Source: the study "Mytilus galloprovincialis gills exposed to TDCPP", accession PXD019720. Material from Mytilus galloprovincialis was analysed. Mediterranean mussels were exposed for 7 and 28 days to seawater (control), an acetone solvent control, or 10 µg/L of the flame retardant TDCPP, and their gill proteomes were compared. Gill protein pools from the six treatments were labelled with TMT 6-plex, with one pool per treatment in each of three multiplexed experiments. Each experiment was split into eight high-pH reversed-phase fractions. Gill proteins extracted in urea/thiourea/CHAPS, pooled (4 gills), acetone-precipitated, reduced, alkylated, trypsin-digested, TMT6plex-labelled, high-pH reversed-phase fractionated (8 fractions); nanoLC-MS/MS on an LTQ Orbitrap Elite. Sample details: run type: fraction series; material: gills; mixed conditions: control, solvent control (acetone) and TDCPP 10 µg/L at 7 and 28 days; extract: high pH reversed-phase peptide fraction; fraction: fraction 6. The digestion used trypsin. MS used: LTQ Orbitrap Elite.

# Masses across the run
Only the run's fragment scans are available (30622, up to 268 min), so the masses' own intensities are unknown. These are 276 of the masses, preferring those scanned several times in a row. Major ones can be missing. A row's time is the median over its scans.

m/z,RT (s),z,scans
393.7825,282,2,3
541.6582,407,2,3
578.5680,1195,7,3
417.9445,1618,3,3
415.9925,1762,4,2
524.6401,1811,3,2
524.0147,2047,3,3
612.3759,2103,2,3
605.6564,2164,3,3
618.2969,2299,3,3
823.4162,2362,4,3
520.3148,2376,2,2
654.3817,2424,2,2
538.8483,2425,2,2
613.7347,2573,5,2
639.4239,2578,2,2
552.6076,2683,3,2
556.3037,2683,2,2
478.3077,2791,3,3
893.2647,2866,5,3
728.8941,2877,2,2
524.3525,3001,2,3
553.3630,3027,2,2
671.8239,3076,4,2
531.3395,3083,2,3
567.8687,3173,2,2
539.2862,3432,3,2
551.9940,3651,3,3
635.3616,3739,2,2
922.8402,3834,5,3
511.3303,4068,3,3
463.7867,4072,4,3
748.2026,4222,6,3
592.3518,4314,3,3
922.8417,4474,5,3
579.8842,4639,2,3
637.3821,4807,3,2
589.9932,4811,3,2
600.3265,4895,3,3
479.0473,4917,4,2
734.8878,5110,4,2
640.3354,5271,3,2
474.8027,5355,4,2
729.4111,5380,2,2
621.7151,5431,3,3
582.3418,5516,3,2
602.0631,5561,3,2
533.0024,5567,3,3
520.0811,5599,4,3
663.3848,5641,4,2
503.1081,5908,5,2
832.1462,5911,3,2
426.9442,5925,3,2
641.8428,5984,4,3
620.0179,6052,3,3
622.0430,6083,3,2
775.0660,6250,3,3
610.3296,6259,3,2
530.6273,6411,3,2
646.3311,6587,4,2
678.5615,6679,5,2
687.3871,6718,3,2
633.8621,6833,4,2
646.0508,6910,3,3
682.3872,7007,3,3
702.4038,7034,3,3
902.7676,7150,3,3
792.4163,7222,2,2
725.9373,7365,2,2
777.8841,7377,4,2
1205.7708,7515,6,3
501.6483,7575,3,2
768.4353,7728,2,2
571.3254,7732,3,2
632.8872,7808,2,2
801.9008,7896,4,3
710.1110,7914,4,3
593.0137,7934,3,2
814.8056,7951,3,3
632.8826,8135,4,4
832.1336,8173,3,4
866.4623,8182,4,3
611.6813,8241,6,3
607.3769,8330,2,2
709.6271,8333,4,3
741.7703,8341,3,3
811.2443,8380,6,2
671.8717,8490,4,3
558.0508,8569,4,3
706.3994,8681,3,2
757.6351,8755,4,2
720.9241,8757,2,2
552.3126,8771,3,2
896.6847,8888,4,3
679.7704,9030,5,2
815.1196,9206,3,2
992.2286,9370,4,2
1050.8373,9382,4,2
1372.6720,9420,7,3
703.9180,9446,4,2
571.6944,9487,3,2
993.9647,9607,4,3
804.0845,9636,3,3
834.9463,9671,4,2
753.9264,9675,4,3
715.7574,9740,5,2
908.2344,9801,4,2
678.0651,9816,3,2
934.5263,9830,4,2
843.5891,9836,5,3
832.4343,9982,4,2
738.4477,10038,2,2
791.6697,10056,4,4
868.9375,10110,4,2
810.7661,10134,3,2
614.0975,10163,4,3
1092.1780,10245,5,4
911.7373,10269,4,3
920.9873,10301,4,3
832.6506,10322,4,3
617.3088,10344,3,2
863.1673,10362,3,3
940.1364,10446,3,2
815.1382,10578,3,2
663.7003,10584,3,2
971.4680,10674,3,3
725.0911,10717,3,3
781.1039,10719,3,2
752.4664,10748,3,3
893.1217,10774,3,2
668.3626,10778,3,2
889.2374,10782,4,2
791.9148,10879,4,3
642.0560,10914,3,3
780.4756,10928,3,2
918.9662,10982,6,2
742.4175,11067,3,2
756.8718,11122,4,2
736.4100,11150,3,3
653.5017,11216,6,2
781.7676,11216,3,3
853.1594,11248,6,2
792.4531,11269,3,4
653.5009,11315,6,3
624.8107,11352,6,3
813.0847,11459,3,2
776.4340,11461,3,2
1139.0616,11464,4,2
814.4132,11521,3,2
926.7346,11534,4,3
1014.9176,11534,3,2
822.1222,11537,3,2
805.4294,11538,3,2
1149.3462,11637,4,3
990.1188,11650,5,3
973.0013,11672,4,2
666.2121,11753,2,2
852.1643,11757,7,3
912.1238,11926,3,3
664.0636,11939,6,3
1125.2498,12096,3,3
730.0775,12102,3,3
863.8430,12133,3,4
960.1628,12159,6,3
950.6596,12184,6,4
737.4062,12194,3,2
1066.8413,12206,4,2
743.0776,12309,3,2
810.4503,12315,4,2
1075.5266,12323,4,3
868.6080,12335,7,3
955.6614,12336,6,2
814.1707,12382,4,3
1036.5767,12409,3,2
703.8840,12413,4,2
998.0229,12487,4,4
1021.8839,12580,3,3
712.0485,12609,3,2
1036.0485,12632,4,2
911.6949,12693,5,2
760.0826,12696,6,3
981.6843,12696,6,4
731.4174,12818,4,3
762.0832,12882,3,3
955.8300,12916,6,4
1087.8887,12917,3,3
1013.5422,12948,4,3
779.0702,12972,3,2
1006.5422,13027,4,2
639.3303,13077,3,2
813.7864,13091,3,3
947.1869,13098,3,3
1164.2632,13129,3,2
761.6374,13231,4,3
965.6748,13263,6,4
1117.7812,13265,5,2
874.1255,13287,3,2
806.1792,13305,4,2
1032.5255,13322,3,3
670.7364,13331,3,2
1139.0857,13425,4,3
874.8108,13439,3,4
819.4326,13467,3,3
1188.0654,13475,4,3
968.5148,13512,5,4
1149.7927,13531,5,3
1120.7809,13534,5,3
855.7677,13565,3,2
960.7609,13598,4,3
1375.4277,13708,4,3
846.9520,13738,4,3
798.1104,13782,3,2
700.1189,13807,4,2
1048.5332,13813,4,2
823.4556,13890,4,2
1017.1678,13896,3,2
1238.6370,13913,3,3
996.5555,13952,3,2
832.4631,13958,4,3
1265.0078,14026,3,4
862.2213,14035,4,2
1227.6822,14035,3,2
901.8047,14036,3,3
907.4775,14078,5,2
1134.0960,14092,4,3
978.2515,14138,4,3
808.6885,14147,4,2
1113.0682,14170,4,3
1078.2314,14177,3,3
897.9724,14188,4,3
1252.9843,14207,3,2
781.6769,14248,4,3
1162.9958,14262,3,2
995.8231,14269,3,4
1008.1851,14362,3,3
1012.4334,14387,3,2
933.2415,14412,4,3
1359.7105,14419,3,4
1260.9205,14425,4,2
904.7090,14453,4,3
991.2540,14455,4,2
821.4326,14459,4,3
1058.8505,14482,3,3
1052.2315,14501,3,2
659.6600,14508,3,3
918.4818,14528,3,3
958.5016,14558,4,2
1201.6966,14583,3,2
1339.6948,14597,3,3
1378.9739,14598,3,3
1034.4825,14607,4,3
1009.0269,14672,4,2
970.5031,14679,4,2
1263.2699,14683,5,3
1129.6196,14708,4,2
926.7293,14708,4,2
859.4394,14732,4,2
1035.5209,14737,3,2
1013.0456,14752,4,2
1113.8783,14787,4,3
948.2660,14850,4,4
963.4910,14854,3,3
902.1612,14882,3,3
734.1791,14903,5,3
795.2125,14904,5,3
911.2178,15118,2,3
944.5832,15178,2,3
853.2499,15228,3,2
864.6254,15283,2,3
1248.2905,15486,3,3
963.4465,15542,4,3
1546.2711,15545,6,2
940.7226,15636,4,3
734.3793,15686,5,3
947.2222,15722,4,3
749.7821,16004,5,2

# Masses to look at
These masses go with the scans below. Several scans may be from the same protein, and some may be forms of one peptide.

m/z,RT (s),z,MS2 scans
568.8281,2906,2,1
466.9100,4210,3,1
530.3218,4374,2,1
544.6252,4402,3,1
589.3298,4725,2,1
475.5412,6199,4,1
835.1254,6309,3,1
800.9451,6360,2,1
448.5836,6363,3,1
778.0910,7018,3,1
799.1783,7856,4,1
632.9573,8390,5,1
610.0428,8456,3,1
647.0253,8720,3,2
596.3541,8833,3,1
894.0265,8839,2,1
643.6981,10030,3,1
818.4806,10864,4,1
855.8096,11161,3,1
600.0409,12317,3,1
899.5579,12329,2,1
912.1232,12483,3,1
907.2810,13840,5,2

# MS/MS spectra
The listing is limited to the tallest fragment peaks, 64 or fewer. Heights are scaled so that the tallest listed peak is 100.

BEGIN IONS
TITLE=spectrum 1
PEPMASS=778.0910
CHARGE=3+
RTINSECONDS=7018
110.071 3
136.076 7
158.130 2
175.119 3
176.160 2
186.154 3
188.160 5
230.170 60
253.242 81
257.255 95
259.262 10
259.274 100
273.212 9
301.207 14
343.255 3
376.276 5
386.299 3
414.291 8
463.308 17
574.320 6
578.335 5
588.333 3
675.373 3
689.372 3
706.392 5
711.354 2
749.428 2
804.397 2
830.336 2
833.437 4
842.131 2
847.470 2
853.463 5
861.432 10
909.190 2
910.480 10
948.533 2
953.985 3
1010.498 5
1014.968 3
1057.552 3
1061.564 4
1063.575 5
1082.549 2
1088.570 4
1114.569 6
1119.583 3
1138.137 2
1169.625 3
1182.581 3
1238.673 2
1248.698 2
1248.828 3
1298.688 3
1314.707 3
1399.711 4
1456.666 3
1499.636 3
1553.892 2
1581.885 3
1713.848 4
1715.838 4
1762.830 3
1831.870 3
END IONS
Peak assignments:
230.17,whole tag
273.21,a1
301.21,b1
376.28,y1
386.30,a2
414.29,b2
463.31,y2
574.32,b3
578.34,y3
675.37,b4
689.37,y4-NH3
706.39,y4
833.44,a6
853.46,y5
861.43,b6
910.48,y6
1057.55,y7
1114.57,y8
Best match: [TMT6plex]-ALC[Carbamidomethyl]TGEK[TMT6plex]GFGFQDSK[TMT6plex]
How sure: 0.99
Protein: Peptidyl-prolyl cis-trans isomerase (MGAL_10B026660, A0A8B6BIH5)

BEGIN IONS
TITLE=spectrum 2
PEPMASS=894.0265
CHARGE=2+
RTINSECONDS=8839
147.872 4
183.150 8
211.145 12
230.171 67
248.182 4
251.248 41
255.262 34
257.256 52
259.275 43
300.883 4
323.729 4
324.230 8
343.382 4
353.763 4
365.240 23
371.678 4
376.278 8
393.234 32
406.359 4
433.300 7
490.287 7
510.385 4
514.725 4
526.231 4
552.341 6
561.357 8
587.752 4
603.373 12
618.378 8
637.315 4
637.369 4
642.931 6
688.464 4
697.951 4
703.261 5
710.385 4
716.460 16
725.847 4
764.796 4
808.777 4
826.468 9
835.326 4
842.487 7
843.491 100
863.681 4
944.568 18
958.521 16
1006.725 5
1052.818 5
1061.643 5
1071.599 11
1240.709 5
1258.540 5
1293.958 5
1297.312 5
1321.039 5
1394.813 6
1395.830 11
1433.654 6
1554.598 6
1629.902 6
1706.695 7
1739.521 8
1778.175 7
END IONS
Peak assignments:
230.17,whole tag
324.23,PLL internal
365.24,a1
376.28,y1
393.23,b1
433.30,y2
490.29,b2
552.34,PLLID internal
561.36,y3
603.37,b3
618.38,y4
688.46,a4
716.46,b4
826.47,y6-NH3
843.49,y6
944.57,b6
958.52,y7
1071.60,y8
1394.81,y11
Best match: [TMT6plex]-YPLLIDPQGQGK[TMT6plex]
How sure: 0.99
Protein: Dynein heavy chain, axonemal (MGAL_10B002493, A0A8B6FN07)

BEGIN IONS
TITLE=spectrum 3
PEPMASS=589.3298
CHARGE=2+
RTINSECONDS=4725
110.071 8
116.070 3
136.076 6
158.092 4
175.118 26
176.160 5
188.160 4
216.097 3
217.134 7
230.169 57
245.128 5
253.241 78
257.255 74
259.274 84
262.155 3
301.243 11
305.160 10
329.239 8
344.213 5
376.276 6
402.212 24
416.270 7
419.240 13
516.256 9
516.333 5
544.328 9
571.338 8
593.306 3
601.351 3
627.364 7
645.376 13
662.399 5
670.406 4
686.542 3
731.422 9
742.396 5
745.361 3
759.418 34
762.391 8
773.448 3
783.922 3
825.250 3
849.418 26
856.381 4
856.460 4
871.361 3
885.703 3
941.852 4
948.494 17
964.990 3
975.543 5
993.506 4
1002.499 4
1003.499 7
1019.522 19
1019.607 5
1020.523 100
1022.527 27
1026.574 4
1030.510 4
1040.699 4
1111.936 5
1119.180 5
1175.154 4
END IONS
Peak assignments:
158.09,y1-NH3
175.12,y1
230.17,whole tag
301.24,a1
305.16,y2-NH3
329.24,b1
402.21,y3-NH3
416.27,b2
419.24,y3
516.26,y4-NH3
516.33,a3
544.33,b3
627.36,b4-H2O
645.38,b4
731.42,a5
742.40,b5-NH3
745.36,y6-NH3
759.42,b5
762.39,y6
849.42,y7
Best match: [TMT6plex]-VSQTNPFR
How sure: 0.99
Protein: Leucine zipper transcription factor-like protein 1 (MGAL_10B078269, A0A8B6EUH6)

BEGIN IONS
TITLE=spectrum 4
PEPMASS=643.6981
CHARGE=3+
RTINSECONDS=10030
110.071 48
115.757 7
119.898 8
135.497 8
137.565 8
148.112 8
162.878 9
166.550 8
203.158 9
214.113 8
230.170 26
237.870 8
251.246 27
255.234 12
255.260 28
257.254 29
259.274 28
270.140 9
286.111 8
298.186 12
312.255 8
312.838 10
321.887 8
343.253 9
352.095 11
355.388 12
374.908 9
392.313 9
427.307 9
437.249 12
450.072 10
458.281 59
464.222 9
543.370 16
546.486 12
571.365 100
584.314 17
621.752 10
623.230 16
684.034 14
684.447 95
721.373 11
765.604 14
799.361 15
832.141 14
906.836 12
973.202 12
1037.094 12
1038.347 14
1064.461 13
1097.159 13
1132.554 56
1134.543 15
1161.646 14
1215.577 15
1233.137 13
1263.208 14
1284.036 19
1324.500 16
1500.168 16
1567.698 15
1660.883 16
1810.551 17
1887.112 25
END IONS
Peak assignments:
110.07,imm. H
230.17,whole tag
343.25,b1
437.25,y3
458.28,b2
543.37,a3
571.37,b3
584.31,y4
684.45,b4
721.37,y5
1132.55,y9
Best match: [TMT6plex]-LDLIIPGEQHFYVR
How sure: 0.99
Protein: Pleckstrin homology domain containing family A member 8 (MGAL_10B001001, A0A8B6HG24)

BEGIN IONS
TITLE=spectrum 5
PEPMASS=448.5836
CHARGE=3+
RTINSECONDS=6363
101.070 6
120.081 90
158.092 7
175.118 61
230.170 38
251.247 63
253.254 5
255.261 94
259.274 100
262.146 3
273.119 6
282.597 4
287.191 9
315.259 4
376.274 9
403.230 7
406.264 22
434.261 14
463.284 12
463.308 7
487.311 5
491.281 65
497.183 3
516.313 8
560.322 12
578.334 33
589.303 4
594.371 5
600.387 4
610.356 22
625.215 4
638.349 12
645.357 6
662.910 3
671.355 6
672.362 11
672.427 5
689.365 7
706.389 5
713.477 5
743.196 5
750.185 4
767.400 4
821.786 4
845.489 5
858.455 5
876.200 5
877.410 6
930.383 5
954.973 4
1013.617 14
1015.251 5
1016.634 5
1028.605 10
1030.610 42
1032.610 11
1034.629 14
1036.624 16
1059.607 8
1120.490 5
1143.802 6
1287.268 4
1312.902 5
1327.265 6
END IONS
Relative to scan 1, the neutral mass is about 988.52 Da lighter. Recurring here: that scan's y1, y2, y3 and y4.
Peak assignments:
101.07,imm. Q
120.08,imm. F
230.17,whole tag
287.19,b1
376.27,y1
406.26,a2
434.26,b2
463.28,a3
463.31,y2
491.28,b3
560.32,y3-H2O
578.33,y3
610.36,a4
638.35,b4
689.37,y4-NH3
706.39,y4
Best match: [TMT6plex]-GFGFQDSK[TMT6plex]
How sure: 0.99
Protein: Peptidyl-prolyl cis-trans isomerase (MGAL_10B026660, A0A8B6BIH5)

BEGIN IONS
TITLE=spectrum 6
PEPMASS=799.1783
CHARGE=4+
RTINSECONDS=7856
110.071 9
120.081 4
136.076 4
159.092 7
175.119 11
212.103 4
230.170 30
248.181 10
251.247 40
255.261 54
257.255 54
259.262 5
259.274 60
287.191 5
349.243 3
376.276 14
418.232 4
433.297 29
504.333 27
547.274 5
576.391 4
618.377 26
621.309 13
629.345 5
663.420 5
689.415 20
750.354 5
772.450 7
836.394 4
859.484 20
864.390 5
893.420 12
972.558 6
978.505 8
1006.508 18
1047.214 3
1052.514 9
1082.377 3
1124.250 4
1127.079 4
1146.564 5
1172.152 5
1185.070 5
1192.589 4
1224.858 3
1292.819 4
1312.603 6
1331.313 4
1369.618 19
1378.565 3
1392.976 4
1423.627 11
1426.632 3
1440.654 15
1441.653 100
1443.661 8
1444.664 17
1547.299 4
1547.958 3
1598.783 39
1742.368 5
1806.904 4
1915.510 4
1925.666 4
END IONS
Peak assignments:
110.07,imm. H
120.08,imm. F
230.17,whole tag
349.24,a1
376.28,y1
433.30,y2
504.33,y3
618.38,y4
621.31,b3
689.42,y5
750.35,b4
772.45,y6-CH4SO
836.39,a5
859.48,y7-CH4SO
864.39,b5
Best match: [TMT6plex]-FEDENFK[TMT6plex]LNHTGPGILSM[Oxidation]ANAGK[TMT6plex]
How sure: 0.90
Protein: Peptidyl-prolyl cis-trans isomerase (MGAL_10B026660, A0A8B6BIH5)

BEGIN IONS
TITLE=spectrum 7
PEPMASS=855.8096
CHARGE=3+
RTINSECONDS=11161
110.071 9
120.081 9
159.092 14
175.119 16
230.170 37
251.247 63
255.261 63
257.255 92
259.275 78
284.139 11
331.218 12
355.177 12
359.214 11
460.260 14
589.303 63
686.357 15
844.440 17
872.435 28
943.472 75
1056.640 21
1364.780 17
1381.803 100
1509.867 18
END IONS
Peak assignments:
120.08,imm. F
159.09,imm. W
175.12,y1
230.17,whole tag
284.14,PW internal
331.22,a1
355.18,PWA internal
359.21,b1
460.26,b2
589.30,b3
686.36,b4
844.44,a5
872.44,b5
943.47,b6
1056.64,y6
1364.78,y9-NH3
1381.80,y9
1509.87,y10
Best match: [TMT6plex]-ETEPWAIQPLDK[TMT6plex]YFLTR
How sure: 0.99
Protein: Aspartyl aminopeptidase (MGAL_10B022580, A0A8B6CUP0)

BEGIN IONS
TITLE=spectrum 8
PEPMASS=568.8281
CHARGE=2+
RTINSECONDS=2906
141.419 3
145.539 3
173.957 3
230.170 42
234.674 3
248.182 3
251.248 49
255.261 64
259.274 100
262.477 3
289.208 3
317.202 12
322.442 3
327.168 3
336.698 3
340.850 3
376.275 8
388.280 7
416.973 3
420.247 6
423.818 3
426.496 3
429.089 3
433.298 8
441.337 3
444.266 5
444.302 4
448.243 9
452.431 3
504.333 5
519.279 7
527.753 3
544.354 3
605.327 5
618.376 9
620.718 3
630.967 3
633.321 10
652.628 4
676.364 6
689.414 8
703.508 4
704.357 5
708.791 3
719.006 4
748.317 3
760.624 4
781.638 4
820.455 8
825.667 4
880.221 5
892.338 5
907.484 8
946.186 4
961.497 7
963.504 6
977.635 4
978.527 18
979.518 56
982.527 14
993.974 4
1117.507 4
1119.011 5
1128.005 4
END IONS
Relative to scan 6, the neutral mass is about 2057.04 Da lighter. The peaks in common include that scan's y1, y2, y3, y4 and y5.
Peak assignments:
230.17,whole tag
289.21,a1
317.20,b1
336.70,y5-NH3(2+)
376.28,y1
420.25,a2
433.30,y2
448.24,b2
504.33,y3
519.28,b3
605.33,a4
618.38,y4
633.32,b4
676.36,a5
689.41,y5
704.36,b5
820.46,y6
Best match: [TMT6plex]-SMANAGK[TMT6plex]
How sure: 0.99
Protein: Peptidyl-prolyl cis-trans isomerase (MGAL_10B026660, A0A8B6BIH5)

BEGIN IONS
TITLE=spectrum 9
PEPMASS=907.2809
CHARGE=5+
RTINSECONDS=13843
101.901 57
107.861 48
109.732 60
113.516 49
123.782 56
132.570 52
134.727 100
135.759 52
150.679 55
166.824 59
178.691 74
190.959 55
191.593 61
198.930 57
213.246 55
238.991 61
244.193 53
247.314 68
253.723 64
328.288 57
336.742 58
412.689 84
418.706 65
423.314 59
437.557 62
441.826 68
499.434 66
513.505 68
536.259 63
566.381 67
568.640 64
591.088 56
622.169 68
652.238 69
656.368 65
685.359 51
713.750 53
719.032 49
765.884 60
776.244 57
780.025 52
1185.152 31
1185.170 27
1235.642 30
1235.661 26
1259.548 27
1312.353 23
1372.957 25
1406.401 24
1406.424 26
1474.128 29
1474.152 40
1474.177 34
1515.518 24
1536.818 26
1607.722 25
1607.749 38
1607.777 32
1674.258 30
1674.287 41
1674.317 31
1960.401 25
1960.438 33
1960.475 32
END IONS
Peak assignments: none made
Best match: unknown

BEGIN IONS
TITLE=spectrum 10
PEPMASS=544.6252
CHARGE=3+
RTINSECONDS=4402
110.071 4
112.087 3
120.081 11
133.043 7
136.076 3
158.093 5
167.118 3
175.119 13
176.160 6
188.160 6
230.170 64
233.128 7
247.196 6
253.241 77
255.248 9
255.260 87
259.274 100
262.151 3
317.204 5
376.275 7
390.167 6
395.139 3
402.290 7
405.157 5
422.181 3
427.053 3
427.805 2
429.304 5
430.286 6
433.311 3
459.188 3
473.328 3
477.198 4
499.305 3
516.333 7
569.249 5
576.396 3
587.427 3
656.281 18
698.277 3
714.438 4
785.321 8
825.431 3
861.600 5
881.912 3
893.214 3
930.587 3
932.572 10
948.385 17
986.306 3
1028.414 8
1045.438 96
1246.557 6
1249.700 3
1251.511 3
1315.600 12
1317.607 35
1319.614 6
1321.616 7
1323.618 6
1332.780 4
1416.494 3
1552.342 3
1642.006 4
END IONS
Peak assignments:
112.09,imm. R-NH3
120.08,imm. F
133.04,imm. C(cam)
136.08,imm. Y
158.09,y1-NH3
175.12,y1
230.17,whole tag
262.15,y2
390.17,PYE internal
395.14,SFC[Carbamidomethyl] internal
405.16,y3-NH3
422.18,y3
477.20,PYES internal
569.25,y4
587.43,b1
656.28,y5
785.32,y6
948.39,y7
1028.41,y8-NH3
1045.44,y8
Best match: [TMT6plex]-K[TMT6plex]PYESFC[Carbamidomethyl]SR
How sure: 0.99
Protein: Cytochrome c oxidase assembly factor 6 (MGAL_10B063698, A0A8B6BWF7)

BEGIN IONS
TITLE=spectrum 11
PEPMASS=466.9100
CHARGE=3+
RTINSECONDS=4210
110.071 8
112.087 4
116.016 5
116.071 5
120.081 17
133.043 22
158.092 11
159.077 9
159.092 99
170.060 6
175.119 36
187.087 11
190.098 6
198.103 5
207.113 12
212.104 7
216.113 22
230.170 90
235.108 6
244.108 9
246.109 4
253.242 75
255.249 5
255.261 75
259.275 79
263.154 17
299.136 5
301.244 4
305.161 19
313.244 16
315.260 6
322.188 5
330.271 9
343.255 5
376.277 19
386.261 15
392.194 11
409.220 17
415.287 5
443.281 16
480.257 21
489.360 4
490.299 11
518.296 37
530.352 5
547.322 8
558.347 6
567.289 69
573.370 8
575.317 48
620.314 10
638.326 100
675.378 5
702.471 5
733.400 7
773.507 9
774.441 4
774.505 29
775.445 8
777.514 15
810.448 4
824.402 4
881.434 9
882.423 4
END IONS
Peak assignments:
112.09,imm. R-NH3
120.08,imm. F
133.04,a1
158.09,y1-NH3
159.08,AS internal
159.09,imm. W
175.12,y1
207.11,SF-CO internal
216.11,GW-CO internal
230.17,whole tag
235.11,SF internal
244.11,GW internal
246.11,SAS internal
305.16,y2-NH3
322.19,y2
392.19,y3-NH3
409.22,y3
415.29,K[TMT6plex]G internal
480.26,y4
490.30,a2
518.30,b2
547.32,a3
567.29,y5
575.32,b3
620.31,y6-H2O
638.33,y6
824.40,y7
881.43,y8
Best match: C[Carbamidomethyl]K[TMT6plex]GWASASFR
How sure: 0.99
Protein: Uncharacterized protein (MGAL_10B072223, A0A8B6DIT9)

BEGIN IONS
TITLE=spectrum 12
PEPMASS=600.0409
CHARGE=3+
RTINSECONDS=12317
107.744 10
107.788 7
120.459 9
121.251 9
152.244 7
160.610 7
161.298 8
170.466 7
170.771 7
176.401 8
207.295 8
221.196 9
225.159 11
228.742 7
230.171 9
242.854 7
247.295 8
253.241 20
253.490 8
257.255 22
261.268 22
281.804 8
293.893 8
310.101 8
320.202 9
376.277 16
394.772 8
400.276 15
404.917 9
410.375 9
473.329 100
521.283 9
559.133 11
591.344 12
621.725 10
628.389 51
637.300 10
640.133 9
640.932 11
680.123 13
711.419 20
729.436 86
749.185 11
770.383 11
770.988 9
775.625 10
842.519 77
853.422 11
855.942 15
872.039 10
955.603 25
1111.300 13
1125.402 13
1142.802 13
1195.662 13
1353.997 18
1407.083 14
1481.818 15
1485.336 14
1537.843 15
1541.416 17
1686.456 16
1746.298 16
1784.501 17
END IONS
Peak assignments:
230.17,whole tag
376.28,y1
400.28,b2
473.33,y2
628.39,b4
711.42,b5-H2O
729.44,b5
842.52,b6
955.60,b7
Best match: [TMT6plex]-GILDTILEIQPK[TMT6plex]
How sure: 0.99
Protein: Dynein heavy chain, axonemal (MGAL_10B002493, A0A8B6FN07)

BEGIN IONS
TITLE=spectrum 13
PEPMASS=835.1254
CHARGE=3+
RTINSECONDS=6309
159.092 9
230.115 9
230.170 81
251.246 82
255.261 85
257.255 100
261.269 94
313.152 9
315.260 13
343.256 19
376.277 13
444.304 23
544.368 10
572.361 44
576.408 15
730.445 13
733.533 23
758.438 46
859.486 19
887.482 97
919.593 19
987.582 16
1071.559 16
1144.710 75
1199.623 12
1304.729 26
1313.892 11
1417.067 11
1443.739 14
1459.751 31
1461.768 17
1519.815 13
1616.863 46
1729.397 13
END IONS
Peak assignments:
159.09,imm. W
230.12,TQ internal
230.17,whole tag
313.15,PSQ internal
315.26,a1
343.26,b1
376.28,y1
444.30,b2
544.37,a3
572.36,b3
730.45,a4
733.53,y2
758.44,b4
859.49,a5
887.48,b5
919.59,y4
1071.56,b7
1144.71,y6
1199.62,b8
1304.73,y7
1519.82,y9
1616.86,y10
Best match: [TMT6plex]-ITQWEPSQC[Carbamidomethyl]PQADK[TMT6plex]K[TMT6plex]
How sure: 0.99
Protein: Protein kinase domain-containing protein (MGAL_10B041998, A0A8B6DPF9)

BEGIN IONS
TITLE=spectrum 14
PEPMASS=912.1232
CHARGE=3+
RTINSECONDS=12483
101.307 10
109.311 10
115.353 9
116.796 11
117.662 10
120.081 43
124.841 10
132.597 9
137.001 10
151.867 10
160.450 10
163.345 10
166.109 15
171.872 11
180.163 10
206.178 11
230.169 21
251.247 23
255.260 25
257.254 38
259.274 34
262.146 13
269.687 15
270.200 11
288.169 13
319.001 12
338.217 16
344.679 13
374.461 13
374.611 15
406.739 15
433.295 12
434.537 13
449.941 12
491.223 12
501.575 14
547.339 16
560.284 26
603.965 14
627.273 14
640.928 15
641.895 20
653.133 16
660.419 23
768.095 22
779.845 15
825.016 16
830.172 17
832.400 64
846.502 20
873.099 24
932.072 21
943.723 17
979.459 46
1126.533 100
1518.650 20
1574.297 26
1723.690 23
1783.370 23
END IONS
Peak assignments:
120.08,imm. F
230.17,whole tag
433.30,y2
547.34,y3
560.28,b3
660.42,y4
832.40,b6
846.50,y5
979.46,b7
1126.53,b8
Best match: [TMT6plex]-NTN[Deamidated]GSQFFLC[Carbamidomethyl]TAETSWLNGK[TMT6plex]
How sure: 0.75
Other possibilities: [TMT6plex]-N[Deamidated]TNGSQFFLC[Carbamidomethyl]TAETSWLNGK[TMT6plex] (0.15)
The fragments leave the site open.
Protein: Peptidyl-prolyl cis-trans isomerase (MGAL_10B026660, A0A8B6BIH5)

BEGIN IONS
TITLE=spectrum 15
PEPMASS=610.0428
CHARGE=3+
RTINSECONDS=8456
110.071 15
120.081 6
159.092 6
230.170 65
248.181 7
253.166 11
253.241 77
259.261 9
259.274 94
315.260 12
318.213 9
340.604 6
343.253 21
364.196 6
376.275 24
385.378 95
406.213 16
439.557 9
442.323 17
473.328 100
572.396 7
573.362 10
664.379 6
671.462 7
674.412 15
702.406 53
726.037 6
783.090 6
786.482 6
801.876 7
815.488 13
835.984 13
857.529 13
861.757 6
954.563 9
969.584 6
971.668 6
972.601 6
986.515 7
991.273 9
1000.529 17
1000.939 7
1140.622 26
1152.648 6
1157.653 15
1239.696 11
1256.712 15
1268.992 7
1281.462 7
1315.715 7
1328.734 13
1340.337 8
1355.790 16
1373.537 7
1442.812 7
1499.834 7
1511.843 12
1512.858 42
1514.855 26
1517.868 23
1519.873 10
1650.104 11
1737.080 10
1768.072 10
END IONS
Peak assignments:
230.17,whole tag
315.26,a1
343.25,b1
376.28,y1
442.32,b2
473.33,y2
572.40,y3
573.36,b3
671.46,y4
674.41,a4
702.41,b4
815.49,b5
857.53,y6
954.56,b6-NH3
1140.62,b8-NH3
1157.65,b8
1239.70,b9-NH3
1256.71,b9
1355.79,b10
Best match: [TMT6plex]-IVMELRADVVPK[TMT6plex]
How sure: 0.99
Protein: Peptidyl-prolyl cis-trans isomerase (MGAL_10B026660, A0A8B6BIH5)

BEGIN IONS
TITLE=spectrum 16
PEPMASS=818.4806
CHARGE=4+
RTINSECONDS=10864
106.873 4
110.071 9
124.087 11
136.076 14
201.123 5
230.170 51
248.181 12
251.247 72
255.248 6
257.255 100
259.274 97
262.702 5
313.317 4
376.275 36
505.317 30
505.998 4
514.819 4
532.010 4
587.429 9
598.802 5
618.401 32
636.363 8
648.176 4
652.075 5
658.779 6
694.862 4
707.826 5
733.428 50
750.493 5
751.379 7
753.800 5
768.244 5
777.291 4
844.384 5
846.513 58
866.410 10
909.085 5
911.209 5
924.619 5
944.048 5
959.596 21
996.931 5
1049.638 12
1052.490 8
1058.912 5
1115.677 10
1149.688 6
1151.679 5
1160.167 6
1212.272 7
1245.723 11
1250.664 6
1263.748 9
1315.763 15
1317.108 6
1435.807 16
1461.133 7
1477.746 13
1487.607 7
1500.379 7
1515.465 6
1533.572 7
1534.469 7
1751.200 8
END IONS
Peak assignments:
136.08,imm. Y
230.17,whole tag
376.28,y1
505.32,y2
587.43,b1
618.40,y3
733.43,y4
750.49,b2
846.51,y5
959.60,y6
1049.64,b5
1115.68,y8
1315.76,y10
1435.81,b9
Best match: [TMT6plex]-K[TMT6plex]YIADTLGDK[TMT6plex]YAEGVILDLEK[TMT6plex]
How sure: 0.99
Protein: Dynein heavy chain, axonemal (MGAL_10B002493, A0A8B6FN07)

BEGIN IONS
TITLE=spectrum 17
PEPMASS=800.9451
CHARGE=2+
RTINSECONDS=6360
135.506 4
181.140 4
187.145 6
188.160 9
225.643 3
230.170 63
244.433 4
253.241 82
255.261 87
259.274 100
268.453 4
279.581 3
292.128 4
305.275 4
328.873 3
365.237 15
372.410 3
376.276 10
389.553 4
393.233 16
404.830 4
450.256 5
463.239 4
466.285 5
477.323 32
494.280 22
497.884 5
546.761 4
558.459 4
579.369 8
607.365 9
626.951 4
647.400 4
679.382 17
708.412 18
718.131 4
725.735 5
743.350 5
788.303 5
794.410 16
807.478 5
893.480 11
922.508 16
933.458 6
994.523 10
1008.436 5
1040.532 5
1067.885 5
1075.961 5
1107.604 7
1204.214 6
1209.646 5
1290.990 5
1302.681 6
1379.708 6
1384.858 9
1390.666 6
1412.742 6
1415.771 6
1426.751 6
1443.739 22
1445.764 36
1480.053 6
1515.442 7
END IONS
Peak assignments:
230.17,whole tag
365.24,a1
376.28,y1
393.23,b1
466.29,a2
477.32,y2
494.28,b2
579.37,a3
607.37,b3
679.38,y4
708.41,b4
794.41,y5
807.48,b5
893.48,y6
922.51,b6
994.52,y7
1107.60,y8
Best match: [TMT6plex]-YTITVDSDTK[TMT6plex]
How sure: 0.99
Protein: Uncharacterized protein (MGAL_10B077548, A0A8B6G9E9)

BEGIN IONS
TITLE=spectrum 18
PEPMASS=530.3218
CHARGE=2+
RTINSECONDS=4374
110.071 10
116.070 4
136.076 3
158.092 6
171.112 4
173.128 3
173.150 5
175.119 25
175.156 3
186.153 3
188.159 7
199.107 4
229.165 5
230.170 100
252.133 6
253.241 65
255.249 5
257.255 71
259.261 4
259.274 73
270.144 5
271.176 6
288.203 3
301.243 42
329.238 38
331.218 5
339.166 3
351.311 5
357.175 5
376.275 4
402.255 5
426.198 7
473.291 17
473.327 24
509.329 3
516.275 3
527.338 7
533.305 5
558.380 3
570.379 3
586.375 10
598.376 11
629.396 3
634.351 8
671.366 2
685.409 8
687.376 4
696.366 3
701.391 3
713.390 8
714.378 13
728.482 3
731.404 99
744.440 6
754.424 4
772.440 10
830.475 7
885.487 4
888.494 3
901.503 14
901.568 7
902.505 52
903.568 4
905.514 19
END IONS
Peak assignments:
158.09,y1-NH3
175.12,y1
230.17,whole tag
252.13,PTA-H2O internal
270.14,PTA internal
271.18,y2-NH3
288.20,y2
301.24,a1
329.24,b1
357.18,PTAS internal
509.33,b3-H2O
516.28,y5-NH3
527.34,b3
533.31,y5
570.38,a4
598.38,b4
634.35,y6
685.41,b5
713.39,y7-H2O
714.38,y7-NH3
731.40,y7
744.44,a6
754.42,b6-H2O
772.44,b6
Best match: [TMT6plex]-VPTASSLR
How sure: 0.99
Protein: Microtubule-associated protein 1 (MGAL_10B001951, A0A8B6FCP0)

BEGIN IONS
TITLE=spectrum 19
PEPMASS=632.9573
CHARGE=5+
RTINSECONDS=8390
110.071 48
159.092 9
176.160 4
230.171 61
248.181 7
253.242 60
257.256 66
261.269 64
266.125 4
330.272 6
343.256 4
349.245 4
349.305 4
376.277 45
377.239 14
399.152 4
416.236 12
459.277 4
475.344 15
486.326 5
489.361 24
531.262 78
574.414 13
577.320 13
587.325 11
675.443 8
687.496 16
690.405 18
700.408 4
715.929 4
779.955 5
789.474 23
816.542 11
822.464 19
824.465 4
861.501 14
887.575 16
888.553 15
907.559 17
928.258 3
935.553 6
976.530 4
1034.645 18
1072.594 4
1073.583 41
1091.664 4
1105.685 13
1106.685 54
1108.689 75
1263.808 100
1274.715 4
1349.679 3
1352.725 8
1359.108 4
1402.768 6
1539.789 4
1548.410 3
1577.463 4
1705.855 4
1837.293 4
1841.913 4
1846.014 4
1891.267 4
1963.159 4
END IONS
Peak assignments:
110.07,imm. H
159.09,imm. W
230.17,whole tag
376.28,y1
399.15,PDGE internal
416.24,b2
489.36,y2
531.26,b3
675.44,y3
715.93,y8(2+)
779.96,y9(2+)
861.50,y5
976.53,y6
1073.58,y7
1352.73,b10
Best match: [TMT6plex]-ADDPLRPLMNIHQK[TMT6plex]PDGEWIK[TMT6plex]
How sure: 0.99
Protein: Protein kinase domain-containing protein (MGAL_10B041998, A0A8B6DPF9)

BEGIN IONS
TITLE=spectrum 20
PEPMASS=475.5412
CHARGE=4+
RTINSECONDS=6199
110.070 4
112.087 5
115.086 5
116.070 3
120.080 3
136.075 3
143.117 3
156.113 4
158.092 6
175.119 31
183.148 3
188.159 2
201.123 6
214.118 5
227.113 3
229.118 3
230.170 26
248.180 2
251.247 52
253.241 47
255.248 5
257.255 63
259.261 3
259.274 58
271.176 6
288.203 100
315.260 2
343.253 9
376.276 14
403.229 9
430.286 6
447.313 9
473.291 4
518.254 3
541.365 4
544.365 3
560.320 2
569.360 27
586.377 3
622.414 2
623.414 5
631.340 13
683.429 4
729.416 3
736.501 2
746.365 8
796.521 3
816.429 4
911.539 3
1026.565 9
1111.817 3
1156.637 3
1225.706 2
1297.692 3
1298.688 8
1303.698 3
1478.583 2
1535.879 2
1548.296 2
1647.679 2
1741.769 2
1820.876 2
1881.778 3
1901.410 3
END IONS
Peak assignments:
112.09,imm. R-NH3
158.09,y1-NH3
175.12,y1
230.17,whole tag
271.18,y2-NH3
288.20,y2
315.26,a1
343.25,b1
403.23,y3
430.29,b2
518.25,y4
569.36,b3-NH3
586.38,LK[TMT6plex]D internal
631.34,y5
683.43,PLK[TMT6plex]D internal
746.37,y6
796.52,b5
911.54,PLK[TMT6plex]DLD internal
Best match: [TMT6plex]-LSRPLK[TMT6plex]DLDDIR
How sure: 0.99
Protein: Dynein heavy chain, axonemal (MGAL_10B002493, A0A8B6FN07)

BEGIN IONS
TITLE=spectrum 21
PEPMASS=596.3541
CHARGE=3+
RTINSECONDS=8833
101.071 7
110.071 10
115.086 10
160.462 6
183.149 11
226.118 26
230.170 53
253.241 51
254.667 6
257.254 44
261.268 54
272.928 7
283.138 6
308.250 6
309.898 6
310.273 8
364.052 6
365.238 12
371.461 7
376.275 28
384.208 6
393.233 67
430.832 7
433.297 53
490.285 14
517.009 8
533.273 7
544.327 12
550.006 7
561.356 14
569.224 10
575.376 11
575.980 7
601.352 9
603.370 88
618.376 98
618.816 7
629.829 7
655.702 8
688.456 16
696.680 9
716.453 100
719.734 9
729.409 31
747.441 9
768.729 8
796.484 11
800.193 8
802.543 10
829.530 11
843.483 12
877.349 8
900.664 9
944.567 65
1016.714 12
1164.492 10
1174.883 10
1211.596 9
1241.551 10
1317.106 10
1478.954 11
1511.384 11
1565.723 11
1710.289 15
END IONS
Same neutral mass as scan 2, at another charge and at about the same time. The peaks in common include that scan's b3, b4, b6, y1, y2, y3, y4 and y6.
Peak assignments:
101.07,imm. Q
226.12,PQ internal
230.17,whole tag
283.14,PQG internal
365.24,a1
376.28,y1
393.23,b1
433.30,y2
490.29,b2
544.33,y3-NH3
561.36,y3
575.38,a3
601.35,y4-NH3
603.37,b3
618.38,y4
688.46,a4
716.45,b4
729.41,y5-NH3
829.53,b5
843.48,y6
944.57,b6
Best match: [TMT6plex]-YPLLIDPQGQGK[TMT6plex]
How sure: 0.99
Protein: Dynein heavy chain, axonemal (MGAL_10B002493, A0A8B6FN07)

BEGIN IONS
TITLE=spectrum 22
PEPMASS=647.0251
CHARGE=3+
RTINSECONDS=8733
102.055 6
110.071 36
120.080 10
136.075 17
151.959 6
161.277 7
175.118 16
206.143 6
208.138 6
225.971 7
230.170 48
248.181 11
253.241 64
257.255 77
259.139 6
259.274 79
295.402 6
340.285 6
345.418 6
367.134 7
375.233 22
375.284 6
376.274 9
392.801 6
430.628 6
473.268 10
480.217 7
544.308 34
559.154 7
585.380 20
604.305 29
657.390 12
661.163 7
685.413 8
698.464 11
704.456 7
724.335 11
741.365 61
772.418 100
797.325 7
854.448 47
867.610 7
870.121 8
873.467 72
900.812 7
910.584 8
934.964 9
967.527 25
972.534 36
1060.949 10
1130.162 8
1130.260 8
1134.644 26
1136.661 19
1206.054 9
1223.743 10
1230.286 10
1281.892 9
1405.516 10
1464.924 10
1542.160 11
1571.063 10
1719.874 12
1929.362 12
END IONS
Peak assignments:
110.07,imm. H
175.12,y1
230.17,whole tag
259.14,y2-NH3
367.13,HND internal
375.23,y3
473.27,b2
480.22,IHND internal
544.31,b3
604.31,y5
657.39,b4
724.34,y6-NH3
741.37,y6
772.42,b5
854.45,y7
873.47,b6
967.53,y8
972.53,b7
Best match: [TMT6plex]-GWALDTVIIHNDVTR
How sure: 0.99
Protein: Dynein heavy chain, axonemal (MGAL_10B002493, A0A8B6FN07)

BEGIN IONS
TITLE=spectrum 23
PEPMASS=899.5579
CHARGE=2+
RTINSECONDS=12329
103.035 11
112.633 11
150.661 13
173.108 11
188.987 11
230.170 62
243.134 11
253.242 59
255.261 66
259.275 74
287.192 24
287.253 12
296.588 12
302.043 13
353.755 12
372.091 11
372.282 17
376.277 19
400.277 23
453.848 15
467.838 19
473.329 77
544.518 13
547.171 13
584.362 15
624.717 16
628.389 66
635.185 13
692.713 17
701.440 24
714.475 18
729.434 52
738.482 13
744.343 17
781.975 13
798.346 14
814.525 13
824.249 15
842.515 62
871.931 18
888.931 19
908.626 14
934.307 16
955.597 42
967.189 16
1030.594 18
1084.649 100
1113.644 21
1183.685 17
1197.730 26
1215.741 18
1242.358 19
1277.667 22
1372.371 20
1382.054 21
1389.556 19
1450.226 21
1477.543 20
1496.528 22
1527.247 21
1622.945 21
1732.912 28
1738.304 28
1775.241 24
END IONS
The same neutral mass as scan 12, at another charge and at about the same time. Recurring here: that scan's b2, b4, b5, b6, b7, y1 and y2.
Peak assignments:
230.17,whole tag
287.19,b1
372.28,a2
376.28,y1
400.28,b2
473.33,y2
584.36,y3-NH3
628.39,b4
701.44,a5
714.48,y4
729.43,b5
814.53,a6
842.52,b6
955.60,b7
1084.65,b8
1197.73,b9
Best match: [TMT6plex]-GILDTILEIQPK[TMT6plex]
How sure: 0.99
Protein: Dynein heavy chain, axonemal (MGAL_10B002493, A0A8B6FN07)

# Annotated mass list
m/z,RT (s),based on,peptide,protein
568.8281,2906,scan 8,[TMT6plex]-SMANAGK[TMT6plex],Peptidyl-prolyl cis-trans isomerase (A0A8B6BIH5)
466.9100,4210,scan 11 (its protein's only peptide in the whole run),C[Carbamidomethyl]K[TMT6plex]GWASASFR,Uncharacterized protein (A0A8B6DIT9) (rests on one peptide)
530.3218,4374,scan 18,[TMT6plex]-VPTASSLR,Microtubule-associated protein 1 (A0A8B6FCP0)
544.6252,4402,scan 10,[TMT6plex]-K[TMT6plex]PYESFC[Carbamidomethyl]SR,Cytochrome c oxidase assembly factor 6 (A0A8B6BWF7)
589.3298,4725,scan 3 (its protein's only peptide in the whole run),[TMT6plex]-VSQTNPFR,Leucine zipper transcription factor-like protein 1 (A0A8B6EUH6) (rests on one peptide)
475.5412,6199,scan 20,[TMT6plex]-LSRPLK[TMT6plex]DLDDIR,"Dynein heavy chain, axonemal (A0A8B6FN07)"
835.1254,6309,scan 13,[TMT6plex]-ITQWEPSQC[Carbamidomethyl]PQADK[TMT6plex]K[TMT6plex],Protein kinase domain-containing protein (A0A8B6DPF9)
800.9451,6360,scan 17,[TMT6plex]-YTITVDSDTK[TMT6plex],Uncharacterized protein (A0A8B6G9E9)
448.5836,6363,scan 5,[TMT6plex]-GFGFQDSK[TMT6plex],Peptidyl-prolyl cis-trans isomerase (A0A8B6BIH5)
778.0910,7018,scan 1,[TMT6plex]-ALC[Carbamidomethyl]TGEK[TMT6plex]GFGFQDSK[TMT6plex],Peptidyl-prolyl cis-trans isomerase (A0A8B6BIH5)
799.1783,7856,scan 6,[TMT6plex]-FEDENFK[TMT6plex]LNHTGPGILSM[Oxidation]ANAGK[TMT6plex],Peptidyl-prolyl cis-trans isomerase (A0A8B6BIH5)
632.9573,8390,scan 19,[TMT6plex]-ADDPLRPLMNIHQK[TMT6plex]PDGEWIK[TMT6plex],Protein kinase domain-containing protein (A0A8B6DPF9)
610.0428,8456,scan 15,[TMT6plex]-IVMELRADVVPK[TMT6plex],Peptidyl-prolyl cis-trans isomerase (A0A8B6BIH5)
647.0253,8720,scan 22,[TMT6plex]-GWALDTVIIHNDVTR,"Dynein heavy chain, axonemal (A0A8B6FN07)"
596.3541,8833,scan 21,[TMT6plex]-YPLLIDPQGQGK[TMT6plex],"Dynein heavy chain, axonemal (A0A8B6FN07)"
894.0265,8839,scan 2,[TMT6plex]-YPLLIDPQGQGK[TMT6plex],"Dynein heavy chain, axonemal (A0A8B6FN07)"
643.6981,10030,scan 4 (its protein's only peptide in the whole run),[TMT6plex]-LDLIIPGEQHFYVR,Pleckstrin homology domain containing family A member 8 (A0A8B6HG24) (rests on one peptide)
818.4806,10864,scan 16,[TMT6plex]-K[TMT6plex]YIADTLGDK[TMT6plex]YAEGVILDLEK[TMT6plex],"Dynein heavy chain, axonemal (A0A8B6FN07)"
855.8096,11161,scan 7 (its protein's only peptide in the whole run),[TMT6plex]-ETEPWAIQPLDK[TMT6plex]YFLTR,Aspartyl aminopeptidase (A0A8B6CUP0) (rests on one peptide)
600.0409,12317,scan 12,[TMT6plex]-GILDTILEIQPK[TMT6plex],"Dynein heavy chain, axonemal (A0A8B6FN07)"
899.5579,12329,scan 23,[TMT6plex]-GILDTILEIQPK[TMT6plex],"Dynein heavy chain, axonemal (A0A8B6FN07)"
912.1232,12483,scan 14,[TMT6plex]-NTN[Deamidated]GSQFFLC[Carbamidomethyl]TAETSWLNGK[TMT6plex] (site uncertain),Peptidyl-prolyl cis-trans isomerase (A0A8B6BIH5)
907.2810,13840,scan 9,no label,-

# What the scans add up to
- Scans 1, 5, 6, 8, 14 and 15: 6 peptides of Peptidyl-prolyl cis-trans isomerase (MGAL_10B026660, A0A8B6BIH5). These scans cover residues 34-45, 52-66 and 97-139 of its 178 residues.
- Scans 2, 12, 16, 20, 21, 22 and 23: 5 peptides of Dynein heavy chain, axonemal (MGAL_10B002493, A0A8B6FN07). These scans cover residues 603-614, 2941-2952, 3355-3375, 3672-3683 and 3846-3860 of its 3966 residues.
- Scans 13 and 19: 2 peptides of Protein kinase domain-containing protein (MGAL_10B041998, A0A8B6DPF9). These scans cover residues 460-474 and 935-955 of its 1327 residues.